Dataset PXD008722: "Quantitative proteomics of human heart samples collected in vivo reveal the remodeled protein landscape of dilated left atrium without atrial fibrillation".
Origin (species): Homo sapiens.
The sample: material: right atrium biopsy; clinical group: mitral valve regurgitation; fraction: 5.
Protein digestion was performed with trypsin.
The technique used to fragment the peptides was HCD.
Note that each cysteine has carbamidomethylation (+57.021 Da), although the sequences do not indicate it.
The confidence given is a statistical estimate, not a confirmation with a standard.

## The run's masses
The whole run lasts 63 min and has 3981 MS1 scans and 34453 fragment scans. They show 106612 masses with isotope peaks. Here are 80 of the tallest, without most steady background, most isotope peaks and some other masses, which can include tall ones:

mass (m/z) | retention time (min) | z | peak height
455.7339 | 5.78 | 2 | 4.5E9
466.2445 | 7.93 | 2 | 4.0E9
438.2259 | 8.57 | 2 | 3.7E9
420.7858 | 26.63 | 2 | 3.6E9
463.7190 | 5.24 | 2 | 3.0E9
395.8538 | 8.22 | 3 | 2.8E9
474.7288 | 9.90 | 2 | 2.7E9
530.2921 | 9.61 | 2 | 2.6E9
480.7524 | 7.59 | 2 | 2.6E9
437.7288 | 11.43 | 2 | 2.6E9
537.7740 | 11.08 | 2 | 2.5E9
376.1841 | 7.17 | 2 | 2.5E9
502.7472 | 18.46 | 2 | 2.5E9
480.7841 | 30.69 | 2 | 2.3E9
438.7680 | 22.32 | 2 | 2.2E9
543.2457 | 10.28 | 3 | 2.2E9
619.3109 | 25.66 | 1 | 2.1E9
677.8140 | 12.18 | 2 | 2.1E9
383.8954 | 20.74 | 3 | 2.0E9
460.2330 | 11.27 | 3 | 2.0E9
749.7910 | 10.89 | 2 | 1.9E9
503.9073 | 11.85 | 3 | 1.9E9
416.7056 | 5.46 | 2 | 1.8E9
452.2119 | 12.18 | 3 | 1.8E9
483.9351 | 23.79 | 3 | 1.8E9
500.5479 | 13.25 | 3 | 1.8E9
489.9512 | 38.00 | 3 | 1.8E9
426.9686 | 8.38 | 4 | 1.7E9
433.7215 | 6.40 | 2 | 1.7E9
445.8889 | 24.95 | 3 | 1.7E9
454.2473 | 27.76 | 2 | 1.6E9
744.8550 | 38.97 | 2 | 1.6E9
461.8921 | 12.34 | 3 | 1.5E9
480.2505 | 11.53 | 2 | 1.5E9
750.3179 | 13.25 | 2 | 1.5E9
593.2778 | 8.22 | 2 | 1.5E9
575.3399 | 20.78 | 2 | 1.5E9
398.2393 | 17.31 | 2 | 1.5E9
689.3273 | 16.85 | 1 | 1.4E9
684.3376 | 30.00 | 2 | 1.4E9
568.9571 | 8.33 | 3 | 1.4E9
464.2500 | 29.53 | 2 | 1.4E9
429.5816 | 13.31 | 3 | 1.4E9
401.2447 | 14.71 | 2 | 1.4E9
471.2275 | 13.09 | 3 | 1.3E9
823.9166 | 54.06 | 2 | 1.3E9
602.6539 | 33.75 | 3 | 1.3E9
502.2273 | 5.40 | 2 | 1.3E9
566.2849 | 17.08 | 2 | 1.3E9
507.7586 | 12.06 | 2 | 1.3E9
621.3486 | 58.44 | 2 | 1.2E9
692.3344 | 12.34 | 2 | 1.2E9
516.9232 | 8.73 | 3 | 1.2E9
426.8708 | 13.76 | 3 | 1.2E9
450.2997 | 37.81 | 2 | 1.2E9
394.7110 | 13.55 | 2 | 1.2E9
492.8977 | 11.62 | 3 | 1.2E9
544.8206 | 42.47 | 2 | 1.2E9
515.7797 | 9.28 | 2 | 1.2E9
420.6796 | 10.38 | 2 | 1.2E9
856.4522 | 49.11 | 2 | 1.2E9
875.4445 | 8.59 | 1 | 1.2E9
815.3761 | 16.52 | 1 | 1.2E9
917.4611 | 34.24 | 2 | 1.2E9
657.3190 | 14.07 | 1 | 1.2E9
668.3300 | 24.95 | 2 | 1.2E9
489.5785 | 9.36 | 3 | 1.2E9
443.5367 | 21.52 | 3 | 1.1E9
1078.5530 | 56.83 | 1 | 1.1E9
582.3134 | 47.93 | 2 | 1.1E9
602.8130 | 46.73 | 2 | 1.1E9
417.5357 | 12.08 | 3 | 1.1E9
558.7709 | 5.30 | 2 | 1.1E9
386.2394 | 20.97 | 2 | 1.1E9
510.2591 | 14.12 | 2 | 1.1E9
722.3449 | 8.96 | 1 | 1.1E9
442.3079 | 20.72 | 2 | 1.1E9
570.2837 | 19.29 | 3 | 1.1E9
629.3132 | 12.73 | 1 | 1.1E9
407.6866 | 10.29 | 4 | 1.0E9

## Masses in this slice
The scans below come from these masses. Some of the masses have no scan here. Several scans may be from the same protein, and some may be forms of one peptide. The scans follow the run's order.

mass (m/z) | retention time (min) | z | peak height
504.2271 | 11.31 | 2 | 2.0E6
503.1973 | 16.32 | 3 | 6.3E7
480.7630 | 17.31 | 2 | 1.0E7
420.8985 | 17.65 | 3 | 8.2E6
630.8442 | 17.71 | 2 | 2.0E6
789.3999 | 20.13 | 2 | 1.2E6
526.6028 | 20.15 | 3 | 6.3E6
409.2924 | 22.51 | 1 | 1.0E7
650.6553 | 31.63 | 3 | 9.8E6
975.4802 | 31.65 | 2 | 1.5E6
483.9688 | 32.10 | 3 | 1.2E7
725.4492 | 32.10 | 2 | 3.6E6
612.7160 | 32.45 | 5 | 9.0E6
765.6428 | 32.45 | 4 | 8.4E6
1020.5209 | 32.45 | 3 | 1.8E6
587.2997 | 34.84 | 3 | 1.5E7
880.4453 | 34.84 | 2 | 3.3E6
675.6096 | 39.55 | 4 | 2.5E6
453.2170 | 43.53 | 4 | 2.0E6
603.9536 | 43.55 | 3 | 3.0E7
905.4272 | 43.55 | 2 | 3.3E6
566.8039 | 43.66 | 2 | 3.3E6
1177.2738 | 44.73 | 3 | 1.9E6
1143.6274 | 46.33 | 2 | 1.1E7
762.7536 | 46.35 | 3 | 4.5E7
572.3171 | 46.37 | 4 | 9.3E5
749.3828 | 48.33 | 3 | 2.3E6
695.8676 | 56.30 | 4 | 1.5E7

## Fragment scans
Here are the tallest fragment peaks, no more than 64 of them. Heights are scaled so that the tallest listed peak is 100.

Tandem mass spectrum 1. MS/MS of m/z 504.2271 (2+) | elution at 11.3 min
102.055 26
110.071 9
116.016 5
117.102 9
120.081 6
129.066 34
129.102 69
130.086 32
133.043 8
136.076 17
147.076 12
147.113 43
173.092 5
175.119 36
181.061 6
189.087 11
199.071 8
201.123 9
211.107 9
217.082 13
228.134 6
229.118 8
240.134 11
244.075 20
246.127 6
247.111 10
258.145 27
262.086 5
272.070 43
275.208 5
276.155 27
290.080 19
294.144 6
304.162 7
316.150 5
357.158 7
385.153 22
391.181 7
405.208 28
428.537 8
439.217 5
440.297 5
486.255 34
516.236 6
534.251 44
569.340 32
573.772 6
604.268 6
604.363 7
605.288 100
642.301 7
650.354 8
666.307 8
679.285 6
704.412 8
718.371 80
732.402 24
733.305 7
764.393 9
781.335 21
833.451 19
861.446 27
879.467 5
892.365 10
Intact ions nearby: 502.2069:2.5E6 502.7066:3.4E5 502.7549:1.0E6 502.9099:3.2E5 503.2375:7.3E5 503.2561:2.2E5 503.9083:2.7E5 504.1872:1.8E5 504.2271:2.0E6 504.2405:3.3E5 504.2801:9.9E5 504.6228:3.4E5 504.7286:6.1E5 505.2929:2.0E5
Ions assigned:
ion	m/z
y(1)	175.12
y(2)	304.16
y(3)	405.21
y(4)	534.25
y(5)	605.29
y(6)	718.37
b(2)	290.08
y(4)-H2O	516.24
y(5)-H2O++	294.14
b(2)-H2O	272.07
b(3)-H2O	385.15
a(1)	102.06
a(2)	262.09
Imm-C(cam)	133.04
Best hit: ECLAETER
Posterior probability: 0.99
Source protein: Cyclin-dependent kinase 2-associated protein 1 (CDK2AP1, O14519) (or a close relative)
Looks chimeric with: ARIVEYEK [z=2] - y(1) 147.11, y(2) 276.16, y(3) 439.22, b(4) 440.30, b(5) 569.34, b(6) 732.40, b(7) 861.45

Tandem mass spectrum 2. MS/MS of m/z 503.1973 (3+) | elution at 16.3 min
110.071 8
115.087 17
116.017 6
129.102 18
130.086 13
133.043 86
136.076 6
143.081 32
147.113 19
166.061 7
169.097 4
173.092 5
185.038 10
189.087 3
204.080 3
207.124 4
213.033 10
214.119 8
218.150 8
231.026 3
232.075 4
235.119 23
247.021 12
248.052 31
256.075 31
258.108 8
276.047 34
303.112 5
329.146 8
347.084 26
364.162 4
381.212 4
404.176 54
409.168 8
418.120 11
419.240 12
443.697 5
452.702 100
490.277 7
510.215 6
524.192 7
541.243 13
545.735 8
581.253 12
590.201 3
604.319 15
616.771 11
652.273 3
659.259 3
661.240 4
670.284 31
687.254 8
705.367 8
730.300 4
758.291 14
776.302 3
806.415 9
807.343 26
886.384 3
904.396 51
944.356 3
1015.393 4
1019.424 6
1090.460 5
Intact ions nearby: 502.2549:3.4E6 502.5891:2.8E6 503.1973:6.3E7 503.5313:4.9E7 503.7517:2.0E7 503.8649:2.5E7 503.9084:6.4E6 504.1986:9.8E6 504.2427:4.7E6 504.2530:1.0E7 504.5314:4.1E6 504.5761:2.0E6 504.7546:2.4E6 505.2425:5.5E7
Ions assigned: no ion series assigned
Best hit: not identified

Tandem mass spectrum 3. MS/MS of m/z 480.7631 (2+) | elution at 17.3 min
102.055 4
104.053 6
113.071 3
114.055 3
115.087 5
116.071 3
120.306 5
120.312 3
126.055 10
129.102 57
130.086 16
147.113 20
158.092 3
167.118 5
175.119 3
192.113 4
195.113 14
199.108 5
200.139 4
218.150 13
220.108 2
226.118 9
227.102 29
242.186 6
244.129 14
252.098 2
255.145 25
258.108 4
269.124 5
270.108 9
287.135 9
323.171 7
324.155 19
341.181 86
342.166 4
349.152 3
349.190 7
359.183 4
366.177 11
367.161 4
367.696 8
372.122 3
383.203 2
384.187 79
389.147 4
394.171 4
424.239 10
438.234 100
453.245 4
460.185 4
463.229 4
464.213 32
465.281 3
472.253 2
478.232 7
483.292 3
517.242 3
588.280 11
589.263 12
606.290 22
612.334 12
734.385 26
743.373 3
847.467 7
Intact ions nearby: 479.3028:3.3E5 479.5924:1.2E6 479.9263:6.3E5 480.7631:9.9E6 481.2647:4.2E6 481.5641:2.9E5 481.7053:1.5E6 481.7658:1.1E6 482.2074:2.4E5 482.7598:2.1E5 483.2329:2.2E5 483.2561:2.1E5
Ions assigned:
ion	m/z
y(1)	147.11
y(2)	218.15
y(3)	349.19
y(4)	478.23
y(5)	606.29
y(6)	734.39
y(6)++	367.70
y(7)	847.47
y(7)++	424.24
b(1)	114.06
b(4)	483.29
b(5)	612.33
b(6)	743.37
y(1)-H2O	129.10
y(1)-NH3	130.09
y(2)-H2O	200.14
y(5)-H2O	588.28
y(5)-NH3	589.26
y(6)-NH3++	359.18
b(4)-H2O	465.28
precursor-NH3++	472.25
internal QEM	389.15
internal QEMA	460.19
internal KQEM	517.24
Imm-E	102.06
Imm-M	104.05
Best hit: (ac)-ALKQEMAK
Posterior probability: 0.99
Source protein: Ethylmalonyl-CoA decarboxylase (ECHDC1, Q9NTX5)

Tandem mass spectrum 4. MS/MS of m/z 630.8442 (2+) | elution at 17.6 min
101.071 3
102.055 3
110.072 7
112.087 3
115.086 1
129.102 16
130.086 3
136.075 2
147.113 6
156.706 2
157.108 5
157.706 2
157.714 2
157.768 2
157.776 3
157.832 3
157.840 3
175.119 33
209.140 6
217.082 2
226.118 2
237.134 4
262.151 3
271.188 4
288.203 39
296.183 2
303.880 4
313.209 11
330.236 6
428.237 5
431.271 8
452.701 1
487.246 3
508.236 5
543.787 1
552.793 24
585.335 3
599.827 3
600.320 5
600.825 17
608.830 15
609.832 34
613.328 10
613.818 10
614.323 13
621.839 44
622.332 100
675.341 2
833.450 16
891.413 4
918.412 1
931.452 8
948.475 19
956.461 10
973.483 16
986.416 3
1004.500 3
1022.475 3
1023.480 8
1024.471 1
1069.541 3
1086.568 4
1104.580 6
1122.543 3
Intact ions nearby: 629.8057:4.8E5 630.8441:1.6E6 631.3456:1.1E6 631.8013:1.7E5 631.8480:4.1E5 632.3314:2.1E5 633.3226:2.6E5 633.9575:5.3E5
Ions assigned:
ion	m/z
y(1)	175.12
y(2)	288.20
y(5)	585.34
y(7)	833.45
y(8)	948.48
y(9)	1104.58
y(9)++	552.79
b(2)	313.21
b(3)	428.24
b(8)	973.48
b(8)++	487.25
b(9)	1086.57
b(9)++	543.79
y(1)-H2O	157.11
y(8)-NH3	931.45
b(2)-NH3	296.18
b(8)-NH3	956.46
b(9)-NH3	1069.54
precursor-H2O++	621.84
precursor-NH3++	622.33
Imm-E	102.06
Imm-R-NH3	112.09
Best hit: RRDFTPAELR
Posterior probability: 0.99
Source protein: Membrane-associated progesterone receptor component 1 (PGRMC1, O00264)

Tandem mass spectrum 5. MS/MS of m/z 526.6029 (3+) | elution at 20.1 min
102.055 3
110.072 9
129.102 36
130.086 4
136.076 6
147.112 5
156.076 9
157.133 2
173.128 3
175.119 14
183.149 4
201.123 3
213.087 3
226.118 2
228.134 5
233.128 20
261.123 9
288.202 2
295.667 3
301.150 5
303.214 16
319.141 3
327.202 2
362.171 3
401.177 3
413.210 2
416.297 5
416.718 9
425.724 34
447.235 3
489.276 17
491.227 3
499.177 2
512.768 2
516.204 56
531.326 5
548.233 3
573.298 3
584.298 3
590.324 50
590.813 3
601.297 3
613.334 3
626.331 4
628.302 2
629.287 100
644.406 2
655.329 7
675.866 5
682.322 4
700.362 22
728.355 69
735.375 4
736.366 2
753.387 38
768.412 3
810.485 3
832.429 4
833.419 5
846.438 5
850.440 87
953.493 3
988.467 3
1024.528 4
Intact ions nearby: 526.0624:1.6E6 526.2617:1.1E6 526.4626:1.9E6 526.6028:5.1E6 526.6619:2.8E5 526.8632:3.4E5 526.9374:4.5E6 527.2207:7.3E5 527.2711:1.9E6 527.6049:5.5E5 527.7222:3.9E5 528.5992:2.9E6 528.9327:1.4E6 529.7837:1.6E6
Ions assigned:
ion	m/z
y(1)	175.12
y(2)	303.21
y(4)	489.28
y(5)	590.32
y(5)++	295.67
y(6)	753.39
y(7)	850.44
y(7)++	425.72
b(3)	401.18
b(4)	516.20
b(5)	629.29
b(6)	728.36
b(7)++	413.21
b(8)	988.47
y(5)-NH3	573.30
y(6)-H2O	735.38
y(6)-NH3	736.37
y(7)-H2O	832.43
y(7)-NH3	833.42
y(7)-H2O++	416.72
b(4)-NH3	499.18
a(5)	601.30
a(6)	700.36
internal PY-CO	233.13
internal PY	261.12
internal PYT	362.17
internal PYTGE	548.23
Imm-E	102.06
Imm-Y	136.08
Best hit: DREDLVPYTGEKR
Posterior probability: 0.99
Source protein: Tropomodulin-1 (TMOD1, P28289)

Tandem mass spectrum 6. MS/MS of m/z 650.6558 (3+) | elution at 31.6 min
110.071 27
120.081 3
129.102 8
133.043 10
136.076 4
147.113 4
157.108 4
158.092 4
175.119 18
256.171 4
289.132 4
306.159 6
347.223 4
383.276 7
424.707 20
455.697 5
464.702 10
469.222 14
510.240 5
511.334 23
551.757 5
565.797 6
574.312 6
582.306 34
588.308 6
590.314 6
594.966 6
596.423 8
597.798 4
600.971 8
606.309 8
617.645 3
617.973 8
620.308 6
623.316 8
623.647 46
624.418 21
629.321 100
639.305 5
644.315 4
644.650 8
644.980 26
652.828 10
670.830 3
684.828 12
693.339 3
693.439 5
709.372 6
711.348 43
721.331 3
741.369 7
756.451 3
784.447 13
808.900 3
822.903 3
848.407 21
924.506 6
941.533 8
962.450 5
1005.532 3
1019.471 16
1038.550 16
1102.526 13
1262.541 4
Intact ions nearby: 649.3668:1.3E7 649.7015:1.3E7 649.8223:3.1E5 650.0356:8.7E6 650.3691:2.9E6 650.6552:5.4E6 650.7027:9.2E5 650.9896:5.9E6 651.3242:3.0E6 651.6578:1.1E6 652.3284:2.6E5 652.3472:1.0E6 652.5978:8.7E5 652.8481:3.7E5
Ions assigned:
ion	m/z
y(1)	175.12
y(2)	306.16
y(3)	469.22
y(4)	582.31
y(5)	711.35
y(6)	848.41
y(6)++	424.71
y(7)	962.45
y(8)	1019.47
y(8)++	510.24
b(3)	383.28
b(4)	511.33
b(4)++	256.17
b(5)	624.42
b(6)	784.45
b(10)++	620.31
b(11)++	684.83
b(12)++	741.37
b(13)++	822.90
y(1)-H2O	157.11
y(1)-NH3	158.09
y(2)-NH3	289.13
y(5)-H2O	693.34
y(10)-CH4SO	1262.54
b(8)-CH4SO	924.51
b(9)-CH4SO	1038.55
a(5)	596.42
a(6)	756.45
precursor-CH4SO+++	629.32
precursor-H2O+++	644.65
precursor-NH3+++	644.98
Imm-H	110.07
Imm-C(cam)	133.04
Imm-Y	136.08
Best hit: RILQLCM(ox)GNHELYMR
Posterior probability: 0.99
Source protein: Ezrin (EZR, P15311)

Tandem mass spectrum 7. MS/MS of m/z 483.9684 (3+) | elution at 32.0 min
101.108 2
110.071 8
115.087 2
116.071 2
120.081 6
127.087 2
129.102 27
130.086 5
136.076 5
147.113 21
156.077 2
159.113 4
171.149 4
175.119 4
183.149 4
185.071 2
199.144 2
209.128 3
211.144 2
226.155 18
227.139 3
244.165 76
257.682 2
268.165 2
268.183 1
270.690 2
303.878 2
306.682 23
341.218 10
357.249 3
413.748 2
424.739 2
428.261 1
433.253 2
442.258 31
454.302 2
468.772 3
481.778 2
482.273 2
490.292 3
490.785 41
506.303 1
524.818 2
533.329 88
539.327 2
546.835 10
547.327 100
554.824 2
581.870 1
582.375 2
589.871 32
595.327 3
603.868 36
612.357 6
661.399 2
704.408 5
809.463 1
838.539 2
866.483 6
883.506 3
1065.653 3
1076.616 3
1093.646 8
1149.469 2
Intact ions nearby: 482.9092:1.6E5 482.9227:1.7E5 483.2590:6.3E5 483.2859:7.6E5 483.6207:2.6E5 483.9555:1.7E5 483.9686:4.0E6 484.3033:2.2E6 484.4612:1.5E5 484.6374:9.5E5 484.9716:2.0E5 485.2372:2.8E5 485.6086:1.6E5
Ions assigned:
ion	m/z
y(1)	147.11
y(2)	244.17
y(3)	357.25
y(8)	838.54
b(5)	612.36
b(5)++	306.68
b(7)++	413.75
b(8)	883.51
b(8)++	442.26
b(9)++	490.79
b(10)	1093.65
b(10)++	547.33
b(11)++	603.87
y(1)-H2O	129.10
y(1)-NH3	130.09
y(2)-H2O	226.16
y(2)-NH3	227.14
y(9)-NH3++	468.77
b(5)-NH3	595.33
b(7)-NH3	809.46
b(8)-NH3	866.48
b(8)-H2O++	433.25
b(9)-H2O++	481.78
b(9)-NH3++	482.27
b(10)-NH3	1076.62
a(10)	1065.65
internal PI-CO	183.15
internal PI	211.14
internal GPI	268.17
Imm-K	101.11
Best hit: RRLADLTGPIIPK
Posterior probability: 0.99
Source protein: Tropomodulin-1 (TMOD1, P28289)

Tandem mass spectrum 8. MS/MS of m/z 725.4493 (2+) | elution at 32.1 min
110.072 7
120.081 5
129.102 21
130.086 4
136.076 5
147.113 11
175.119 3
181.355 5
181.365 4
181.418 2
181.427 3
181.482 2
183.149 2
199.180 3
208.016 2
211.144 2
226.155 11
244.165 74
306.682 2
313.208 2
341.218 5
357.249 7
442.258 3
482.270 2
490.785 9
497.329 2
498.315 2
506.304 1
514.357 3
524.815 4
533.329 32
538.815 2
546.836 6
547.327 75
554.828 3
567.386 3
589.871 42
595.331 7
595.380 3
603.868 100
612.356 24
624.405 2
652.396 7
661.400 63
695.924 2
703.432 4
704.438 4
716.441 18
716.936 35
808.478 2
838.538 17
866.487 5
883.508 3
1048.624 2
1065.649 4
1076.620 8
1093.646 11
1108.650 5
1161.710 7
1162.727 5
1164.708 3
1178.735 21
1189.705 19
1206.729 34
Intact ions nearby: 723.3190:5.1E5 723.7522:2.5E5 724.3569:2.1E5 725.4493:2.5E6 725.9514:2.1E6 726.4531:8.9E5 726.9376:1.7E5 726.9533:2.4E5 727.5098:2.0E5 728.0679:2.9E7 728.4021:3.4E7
The same neutral mass as scan 7, at another charge and at about the same time. Shared peaks include scan 7's b(9)++, b(10), b(10)++, b(11)++, y(1), y(2), y(3) and y(8).
Ions assigned:
ion	m/z
y(1)	147.11
y(2)	244.17
y(3)	357.25
y(5)	567.39
y(6)	624.41
y(8)	838.54
b(2)	313.21
b(4)	497.33
b(5)	612.36
b(8)	883.51
b(8)++	442.26
b(9)++	490.79
b(10)	1093.65
b(10)++	547.33
b(11)	1206.73
b(11)++	603.87
b(12)++	652.40
y(1)-H2O	129.10
y(1)-NH3	130.09
y(2)-H2O	226.16
b(5)-NH3	595.33
b(7)-H2O	808.48
b(8)-NH3	866.49
b(9)-NH3++	482.27
b(10)-NH3	1076.62
b(10)-NH3++	538.82
b(11)-NH3	1189.71
a(10)	1065.65
a(11)	1178.74
precursor-H2O++	716.44
precursor-NH3++	716.94
internal PI-CO	183.15
internal PI	211.14
Best hit: RRLADLTGPIIPK
Posterior probability: 0.99
Source protein: Tropomodulin-1 (TMOD1, P28289)

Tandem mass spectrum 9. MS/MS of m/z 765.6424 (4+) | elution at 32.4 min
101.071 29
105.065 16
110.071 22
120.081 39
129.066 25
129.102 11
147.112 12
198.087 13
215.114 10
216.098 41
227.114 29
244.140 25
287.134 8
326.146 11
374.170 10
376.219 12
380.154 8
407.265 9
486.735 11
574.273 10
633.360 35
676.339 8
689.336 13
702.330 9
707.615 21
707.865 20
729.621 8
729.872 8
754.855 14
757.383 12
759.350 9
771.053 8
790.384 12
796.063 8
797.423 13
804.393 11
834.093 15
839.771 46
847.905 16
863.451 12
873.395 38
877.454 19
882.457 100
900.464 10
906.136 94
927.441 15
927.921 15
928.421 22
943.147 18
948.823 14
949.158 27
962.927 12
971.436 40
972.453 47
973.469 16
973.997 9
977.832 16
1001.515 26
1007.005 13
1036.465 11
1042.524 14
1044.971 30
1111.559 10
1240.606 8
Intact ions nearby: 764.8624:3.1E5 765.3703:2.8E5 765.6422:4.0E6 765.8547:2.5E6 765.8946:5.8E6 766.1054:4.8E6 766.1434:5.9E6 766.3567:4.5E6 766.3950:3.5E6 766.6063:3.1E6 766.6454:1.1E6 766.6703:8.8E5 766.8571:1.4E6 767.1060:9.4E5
Ions assigned:
ion	m/z
y(1)	147.11
y(3)	407.27
y(5)	633.36
y(15)++	877.45
y(22)+++	839.77
y(23)+++	863.45
y(24)+++	882.46
y(25)+++	906.14
y(26)+++	948.82
y(27)+++	977.83
y(28)+++	1001.52
b(2)	129.07
b(3)	216.10
y(1)-H2O	129.10
b(3)-H2O	198.09
b(4)-H2O	326.15
b(20)-NH3++	973.47
a(2)	101.07
internal ASQ	287.13
internal PEF	374.17
Imm-H	110.07
Imm-F	120.08
y(26)+++ isotope	949.16
Best hit: GASQAGAPQGRVPEARPNSMVVEHPEFLK
Posterior probability: 0.90
Source protein: Gelsolin (GSN, P06396)

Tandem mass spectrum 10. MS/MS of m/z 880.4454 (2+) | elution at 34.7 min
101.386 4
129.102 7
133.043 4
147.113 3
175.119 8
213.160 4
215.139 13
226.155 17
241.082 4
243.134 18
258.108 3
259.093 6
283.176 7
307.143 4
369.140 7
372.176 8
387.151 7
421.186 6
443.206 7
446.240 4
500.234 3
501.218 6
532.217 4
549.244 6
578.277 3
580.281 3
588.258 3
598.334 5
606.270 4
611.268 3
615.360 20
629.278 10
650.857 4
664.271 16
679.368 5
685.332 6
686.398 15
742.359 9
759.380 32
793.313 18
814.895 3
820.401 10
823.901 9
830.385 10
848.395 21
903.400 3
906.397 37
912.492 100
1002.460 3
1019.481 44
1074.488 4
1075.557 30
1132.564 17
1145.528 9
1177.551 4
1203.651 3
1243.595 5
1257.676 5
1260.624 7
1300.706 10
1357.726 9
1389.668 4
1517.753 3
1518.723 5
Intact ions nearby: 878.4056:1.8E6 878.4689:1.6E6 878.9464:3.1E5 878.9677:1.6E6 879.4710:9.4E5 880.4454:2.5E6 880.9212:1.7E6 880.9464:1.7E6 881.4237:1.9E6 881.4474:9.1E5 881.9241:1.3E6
Ions assigned:
ion	m/z
y(1)	175.12
y(5)	615.36
y(6)	686.40
y(8)	912.49
y(9)	1075.56
y(10)	1203.65
y(11)	1300.71
y(11)++	650.86
y(12)	1357.73
y(12)++	679.37
y(13)	1517.75
y(13)++	759.38
y(14)++	823.90
b(2)	243.13
b(6)	685.33
b(7)	848.40
b(9)	1074.49
b(10)	1145.53
y(5)-NH3	598.33
y(14)-H2O++	814.90
b(7)-H2O	830.39
a(2)	215.14
a(7)	820.40
internal PK	226.16
internal GPK	283.18
internal CGPK	443.21
internal GPKY	446.24
Imm-C(cam)	133.04
Best hit: IECGPKYPEAPPFVR
Posterior probability: 0.99
Source protein: Ubiquitin-conjugating enzyme E2 variant 1 (UBE2V1, Q13404)
Looks chimeric with: LEEEQIILEDQNCK [z=2] - y(1) 147.11, y(2) 307.14, b(3) 372.18, y(3) 421.19, b(4) 501.22, y(4) 549.24, b(5) 629.28, y(5) 664.27, b(6) 742.36, y(6) 793.31, y(7) 906.40, y(8) 1019.48, y(9) 1132.56, y(10) 1260.62, y(11) 1389.67

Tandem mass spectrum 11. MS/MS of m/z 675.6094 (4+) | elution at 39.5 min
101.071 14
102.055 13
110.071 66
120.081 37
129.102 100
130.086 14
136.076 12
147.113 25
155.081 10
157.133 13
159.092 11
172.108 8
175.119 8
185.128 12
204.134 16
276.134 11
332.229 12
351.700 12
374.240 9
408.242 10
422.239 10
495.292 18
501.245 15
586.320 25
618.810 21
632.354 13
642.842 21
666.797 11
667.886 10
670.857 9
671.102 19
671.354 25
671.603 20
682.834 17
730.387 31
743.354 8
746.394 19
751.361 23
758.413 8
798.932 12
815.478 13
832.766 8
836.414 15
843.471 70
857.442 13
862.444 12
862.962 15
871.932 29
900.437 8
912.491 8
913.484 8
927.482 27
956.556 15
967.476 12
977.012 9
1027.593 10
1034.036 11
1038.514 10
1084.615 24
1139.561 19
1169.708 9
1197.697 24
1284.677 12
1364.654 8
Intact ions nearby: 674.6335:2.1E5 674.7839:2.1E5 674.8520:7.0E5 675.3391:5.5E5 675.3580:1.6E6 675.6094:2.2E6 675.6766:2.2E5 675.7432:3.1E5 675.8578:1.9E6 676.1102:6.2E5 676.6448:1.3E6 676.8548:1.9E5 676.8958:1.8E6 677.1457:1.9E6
Ions assigned:
ion	m/z
y(1)	147.11
y(2)	204.13
y(3)	332.23
y(4)	495.29
y(5)	632.35
y(6)	746.39
y(11)	1364.65
y(11)++	682.83
y(12)++	751.36
y(12)+++	501.25
y(14)++	836.41
y(15)++	871.93
y(22)+++	862.44
b(2)	185.13
b(6)	730.39
b(7)	843.47
b(7)++	422.24
b(8)	956.56
b(9)	1027.59
b(10)	1084.62
b(11)	1197.70
b(12)++	667.89
b(14)++	798.93
b(15)++	862.96
b(16)++	927.48
b(17)++	977.01
b(18)++	1034.04
y(1)-H2O	129.10
y(1)-NH3	130.09
a(2)	157.13
a(7)	815.48
a(11)	1169.71
precursor-H2O++++	670.86
precursor-NH3++++	671.10
Imm-Q	101.07
Imm-E	102.06
Imm-H	110.07
Imm-F	120.08
Imm-Y	136.08
precursor-NH3++++ isotope	671.35
precursor-NH3++++ 2nd isotope	671.60
Best hit: LAERPYIIAGLHFDQEVNHYKGK selected as M+1
Posterior probability: 0.99
Source protein: Ethanolamine-phosphate cytidylyltransferase (PCYT2, Q99447)

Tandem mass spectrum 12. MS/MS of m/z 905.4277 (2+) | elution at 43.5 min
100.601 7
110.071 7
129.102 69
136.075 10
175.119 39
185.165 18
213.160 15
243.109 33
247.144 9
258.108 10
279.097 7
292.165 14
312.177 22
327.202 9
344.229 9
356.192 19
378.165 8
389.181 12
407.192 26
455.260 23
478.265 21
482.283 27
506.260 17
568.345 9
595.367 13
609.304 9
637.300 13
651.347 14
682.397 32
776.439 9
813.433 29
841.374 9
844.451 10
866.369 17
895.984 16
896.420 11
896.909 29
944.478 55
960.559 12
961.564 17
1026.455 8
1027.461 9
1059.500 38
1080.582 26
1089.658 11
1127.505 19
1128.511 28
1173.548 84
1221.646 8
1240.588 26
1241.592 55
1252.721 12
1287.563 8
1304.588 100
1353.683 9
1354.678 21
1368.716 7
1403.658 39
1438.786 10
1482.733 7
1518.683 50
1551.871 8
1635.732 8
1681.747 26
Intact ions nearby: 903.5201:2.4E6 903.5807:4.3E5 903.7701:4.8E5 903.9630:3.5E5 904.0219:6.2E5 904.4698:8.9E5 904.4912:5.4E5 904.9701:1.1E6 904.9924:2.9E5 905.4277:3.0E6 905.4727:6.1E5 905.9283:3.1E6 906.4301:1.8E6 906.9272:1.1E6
Ions assigned:
ion	m/z
y(1)	175.12
y(2)	312.18
y(4)	482.28
y(5)	595.37
y(6)	682.40
y(7)	813.43
y(8)	944.48
y(9)	1059.50
y(10)	1173.55
y(11)	1304.59
y(12)	1403.66
y(13)	1518.68
y(14)	1681.75
y(14)++	841.37
b(2)	292.17
b(3)	407.19
b(4)	506.26
b(5)	637.30
b(7)	866.37
b(14)	1635.73
y(11)-NH3	1287.56
b(3)-H2O	389.18
a(4)	478.27
a(5)	609.30
precursor-H2O++	896.42
precursor-NH3++	896.91
internal YD	279.10
internal YDV	378.17
Imm-H	110.07
Imm-Y	136.08
Best hit: KYDVMNDMMSLGIHR
Posterior probability: 0.99
Source protein: 2-methoxy-6-polyprenyl-1,4-benzoquinol methylase, mitochondrial (COQ5, Q5HYK3)
Looks chimeric with: VINQILTEMDGMSTKK [z=2] - b(2) 213.16, b(3) 327.20, b(4) 455.26, b(5) 568.35, y(6) 651.35, y(9) 1026.46, y(10) 1127.51, y(11) 1240.59

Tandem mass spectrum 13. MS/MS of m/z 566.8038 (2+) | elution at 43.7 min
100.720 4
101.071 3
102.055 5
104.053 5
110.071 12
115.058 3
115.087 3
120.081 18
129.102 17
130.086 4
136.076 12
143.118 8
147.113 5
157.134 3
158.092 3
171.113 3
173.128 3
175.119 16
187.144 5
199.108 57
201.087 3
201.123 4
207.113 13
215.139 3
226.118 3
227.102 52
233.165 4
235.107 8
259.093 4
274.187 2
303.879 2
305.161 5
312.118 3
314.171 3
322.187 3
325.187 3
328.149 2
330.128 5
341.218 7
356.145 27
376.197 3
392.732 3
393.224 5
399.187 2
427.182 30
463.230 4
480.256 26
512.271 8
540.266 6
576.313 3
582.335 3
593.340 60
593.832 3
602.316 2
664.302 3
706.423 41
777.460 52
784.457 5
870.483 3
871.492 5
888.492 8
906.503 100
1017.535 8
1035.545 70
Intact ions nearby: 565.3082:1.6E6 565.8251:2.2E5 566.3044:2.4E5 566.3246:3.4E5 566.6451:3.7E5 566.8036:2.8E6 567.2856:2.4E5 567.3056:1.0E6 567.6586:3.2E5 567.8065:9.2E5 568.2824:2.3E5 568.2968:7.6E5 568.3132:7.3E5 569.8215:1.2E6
Ions assigned: no ion series assigned
Best hit: no reliable match

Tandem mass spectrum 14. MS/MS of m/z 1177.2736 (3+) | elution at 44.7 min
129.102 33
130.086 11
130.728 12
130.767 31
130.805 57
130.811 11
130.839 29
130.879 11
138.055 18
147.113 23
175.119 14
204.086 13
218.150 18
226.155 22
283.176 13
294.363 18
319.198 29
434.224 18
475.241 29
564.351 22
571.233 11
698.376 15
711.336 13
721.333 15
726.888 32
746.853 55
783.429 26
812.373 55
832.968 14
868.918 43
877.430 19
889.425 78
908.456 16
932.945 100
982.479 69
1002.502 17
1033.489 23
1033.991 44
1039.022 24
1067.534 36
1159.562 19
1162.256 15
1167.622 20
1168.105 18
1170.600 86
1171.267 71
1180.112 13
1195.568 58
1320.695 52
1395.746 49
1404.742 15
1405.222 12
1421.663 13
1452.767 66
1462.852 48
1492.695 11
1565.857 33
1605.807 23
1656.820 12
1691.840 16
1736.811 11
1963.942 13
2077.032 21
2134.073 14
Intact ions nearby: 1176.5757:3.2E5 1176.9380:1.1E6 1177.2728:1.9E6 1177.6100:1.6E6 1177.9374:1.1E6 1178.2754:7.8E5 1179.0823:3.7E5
Ions assigned:
ion	m/z
y(1)	147.11
y(2)	218.15
y(3)	319.20
y(4)	434.22
y(7)	721.33
y(9)	889.43
y(10)	1002.50
y(12)	1170.60
y(14)	1395.75
y(14)++	698.38
y(15)	1452.77
y(15)++	726.89
y(16)	1565.86
y(16)++	783.43
y(17)++	832.97
y(23)++	1167.62
b(8)	908.46
b(11)	1195.57
b(13)	1421.66
b(13)++	711.34
b(14)	1492.70
b(14)++	746.85
b(15)++	812.37
b(16)	1736.81
b(16)++	868.92
b(17)++	932.95
b(18)	1963.94
b(18)++	982.48
b(19)	2077.03
b(19)++	1039.02
b(20)	2134.07
b(20)++	1067.53
b(22)++	1180.11
b(25)++	1320.70
b(27)++	1404.74
b(31)++	1605.81
b(33)++	1691.84
y(1)-H2O	129.10
y(1)-NH3	130.09
precursor-NH3+++	1171.27
internal PK	226.16
internal GPK	283.18
internal PAGTED	571.23
Best hit: ARVHVSEEGTEPEAMLQVLGPKPALPAGTEDTAK selected as M+1
Posterior probability: 0.99
Source protein: Gelsolin (GSN, P06396)

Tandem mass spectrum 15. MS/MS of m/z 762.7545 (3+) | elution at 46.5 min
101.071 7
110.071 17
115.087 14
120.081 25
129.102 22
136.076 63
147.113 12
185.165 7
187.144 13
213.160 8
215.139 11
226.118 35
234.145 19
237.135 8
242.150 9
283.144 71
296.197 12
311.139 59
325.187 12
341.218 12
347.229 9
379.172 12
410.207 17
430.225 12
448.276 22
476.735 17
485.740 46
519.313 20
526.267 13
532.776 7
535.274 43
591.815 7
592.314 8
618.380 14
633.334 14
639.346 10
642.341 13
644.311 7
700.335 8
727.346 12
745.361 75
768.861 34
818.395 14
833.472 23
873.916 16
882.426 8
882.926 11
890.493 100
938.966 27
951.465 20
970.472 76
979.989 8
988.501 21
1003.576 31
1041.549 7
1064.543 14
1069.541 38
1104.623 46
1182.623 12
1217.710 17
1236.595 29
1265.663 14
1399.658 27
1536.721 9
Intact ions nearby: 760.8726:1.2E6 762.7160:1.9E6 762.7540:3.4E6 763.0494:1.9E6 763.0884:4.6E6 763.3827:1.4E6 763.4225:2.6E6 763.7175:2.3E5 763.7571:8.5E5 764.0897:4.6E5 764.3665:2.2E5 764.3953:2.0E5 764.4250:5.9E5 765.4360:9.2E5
Ions assigned:
ion	m/z
y(1)	147.11
y(2)	234.15
y(3)	347.23
y(4)	448.28
y(5)	519.31
y(6)	618.38
y(8)	833.47
y(9)	890.49
y(10)	1003.58
y(11)	1104.62
y(12)	1217.71
b(4)	379.17
b(7)	644.31
b(8)	745.36
b(10)	970.47
b(10)++	485.74
b(11)	1069.54
b(11)++	535.27
b(12)	1182.62
b(12)++	591.82
b(13)++	642.34
y(1)-H2O	129.10
b(8)-H2O	727.35
b(10)-H2O++	476.74
b(11)-H2O++	526.27
b(13)-H2O	1265.66
b(13)-H2O++	633.33
a(11)	1041.55
internal VL-CO	185.17
internal LT-CO	187.14
internal VL	213.16
internal LT	215.14
internal PQ	226.12
internal PQV	325.19
internal QVL	341.22
Imm-Q	101.07
Imm-H	110.07
b(12)++ isotope	592.31
Best hit: SGPHPPATPQVLTIGSQVATLSK
Posterior probability: 0.99
Source protein: Isoform 6 of PDZ and LIM domain protein 5 (PDLIM5, Q96HC4-6)

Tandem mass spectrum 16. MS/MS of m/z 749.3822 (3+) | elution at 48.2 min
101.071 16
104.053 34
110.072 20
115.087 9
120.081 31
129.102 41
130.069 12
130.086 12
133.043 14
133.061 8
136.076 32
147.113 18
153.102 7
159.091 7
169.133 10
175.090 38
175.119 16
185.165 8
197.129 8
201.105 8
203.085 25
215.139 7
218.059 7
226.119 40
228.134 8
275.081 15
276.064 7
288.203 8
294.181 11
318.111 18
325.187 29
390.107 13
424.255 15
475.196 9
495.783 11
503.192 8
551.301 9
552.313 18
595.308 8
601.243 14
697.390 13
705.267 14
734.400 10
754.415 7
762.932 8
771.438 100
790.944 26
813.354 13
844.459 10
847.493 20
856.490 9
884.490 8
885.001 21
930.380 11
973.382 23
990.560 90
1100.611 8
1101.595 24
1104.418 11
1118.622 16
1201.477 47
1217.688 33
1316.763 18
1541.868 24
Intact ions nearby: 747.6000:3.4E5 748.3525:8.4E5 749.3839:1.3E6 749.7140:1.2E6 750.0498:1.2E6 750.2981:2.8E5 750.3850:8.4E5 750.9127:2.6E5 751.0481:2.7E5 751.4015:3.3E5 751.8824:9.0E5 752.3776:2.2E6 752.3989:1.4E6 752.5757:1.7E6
Ions assigned:
ion	m/z
y(1)	147.11
y(2)	294.18
y(5)	595.31
y(9)	990.56
y(9)++	495.78
y(10)	1118.62
y(11)	1217.69
y(12)	1316.76
y(14)	1541.87
y(14)++	771.44
y(16)++	856.49
y(17)++	885.00
b(2)	203.09
b(3)	318.11
b(7)	705.27
b(9)	930.38
y(1)-H2O	129.10
y(1)-NH3	130.09
y(10)-H2O	1100.61
y(10)-NH3	1101.60
y(10)-NH3++	551.30
y(14)-NH3++	762.93
a(2)	175.09
internal LT-H2O	197.13
internal LT	215.14
internal CG	218.06
internal PQ	226.12
internal QV	228.13
internal CGG	275.08
internal DC	276.06
internal PQV	325.19
internal DCGG	390.11
internal PQVV	424.26
internal PQVVQ	552.31
Imm-Q	101.07
Imm-M	104.05
Imm-F	120.08
Imm-C(cam)	133.04
Best hit: MADCGGLPQVVQPGKLTEAFK
Posterior probability: 0.99
Source protein: Protein NDRG3 (NDRG3, Q9UGV2)

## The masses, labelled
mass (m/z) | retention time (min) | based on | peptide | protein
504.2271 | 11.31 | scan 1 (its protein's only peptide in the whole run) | ECLAETER | CDK2AP1 (or a close relative) (rests on one peptide)
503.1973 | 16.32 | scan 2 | unlabelled | -
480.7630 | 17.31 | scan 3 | (ac)-ALKQEMAK | ECHDC1
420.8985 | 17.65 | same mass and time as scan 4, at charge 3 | RRDFTPAELR | PGRMC1
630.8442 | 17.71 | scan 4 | RRDFTPAELR | PGRMC1
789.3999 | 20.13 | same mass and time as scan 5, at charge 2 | DREDLVPYTGEKR | TMOD1
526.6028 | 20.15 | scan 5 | DREDLVPYTGEKR | TMOD1
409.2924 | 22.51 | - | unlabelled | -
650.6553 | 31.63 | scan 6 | RILQLCM(ox)GNHELYMR | EZR
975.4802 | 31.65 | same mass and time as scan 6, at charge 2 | RILQLCM(ox)GNHELYMR | EZR
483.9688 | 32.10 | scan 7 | RRLADLTGPIIPK | TMOD1
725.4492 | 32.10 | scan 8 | RRLADLTGPIIPK | TMOD1
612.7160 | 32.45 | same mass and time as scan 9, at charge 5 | GASQAGAPQGRVPEARPNSMVVEHPEFLK | GSN
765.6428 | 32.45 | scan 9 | GASQAGAPQGRVPEARPNSMVVEHPEFLK | GSN
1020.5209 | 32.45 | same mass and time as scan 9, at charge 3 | GASQAGAPQGRVPEARPNSMVVEHPEFLK | GSN
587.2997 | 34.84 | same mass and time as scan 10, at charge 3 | IECGPKYPEAPPFVR | UBE2V1
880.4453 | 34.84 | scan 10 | IECGPKYPEAPPFVR | UBE2V1
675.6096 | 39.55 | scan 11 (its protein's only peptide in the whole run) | LAERPYIIAGLHFDQEVNHYKGK selected as M+1 | PCYT2 (rests on one peptide)
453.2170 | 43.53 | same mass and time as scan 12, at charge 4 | KYDVMNDMMSLGIHR | COQ5
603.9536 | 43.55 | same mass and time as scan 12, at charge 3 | KYDVMNDMMSLGIHR | COQ5
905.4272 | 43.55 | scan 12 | KYDVMNDMMSLGIHR | COQ5
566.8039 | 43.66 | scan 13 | unlabelled | -
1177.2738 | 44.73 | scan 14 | ARVHVSEEGTEPEAMLQVLGPKPALPAGTEDTAK selected as M+1 | GSN
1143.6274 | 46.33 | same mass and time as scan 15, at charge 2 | SGPHPPATPQVLTIGSQVATLSK | PDLIM5
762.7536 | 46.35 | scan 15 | SGPHPPATPQVLTIGSQVATLSK | PDLIM5
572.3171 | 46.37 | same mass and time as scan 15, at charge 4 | SGPHPPATPQVLTIGSQVATLSK | PDLIM5
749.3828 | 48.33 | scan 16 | MADCGGLPQVVQPGKLTEAFK | NDRG3
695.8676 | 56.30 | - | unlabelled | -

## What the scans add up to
- Scans 5, 7 and 8: 2 peptides of Tropomodulin-1 (TMOD1, P28289). These scans cover residues 80-92 and 342-354 of its 359 residues.
- Scans 9 and 14: 2 peptides of Gelsolin (GSN, P06396). These scans cover residues 33-61 and 256-289 of its 782 residues.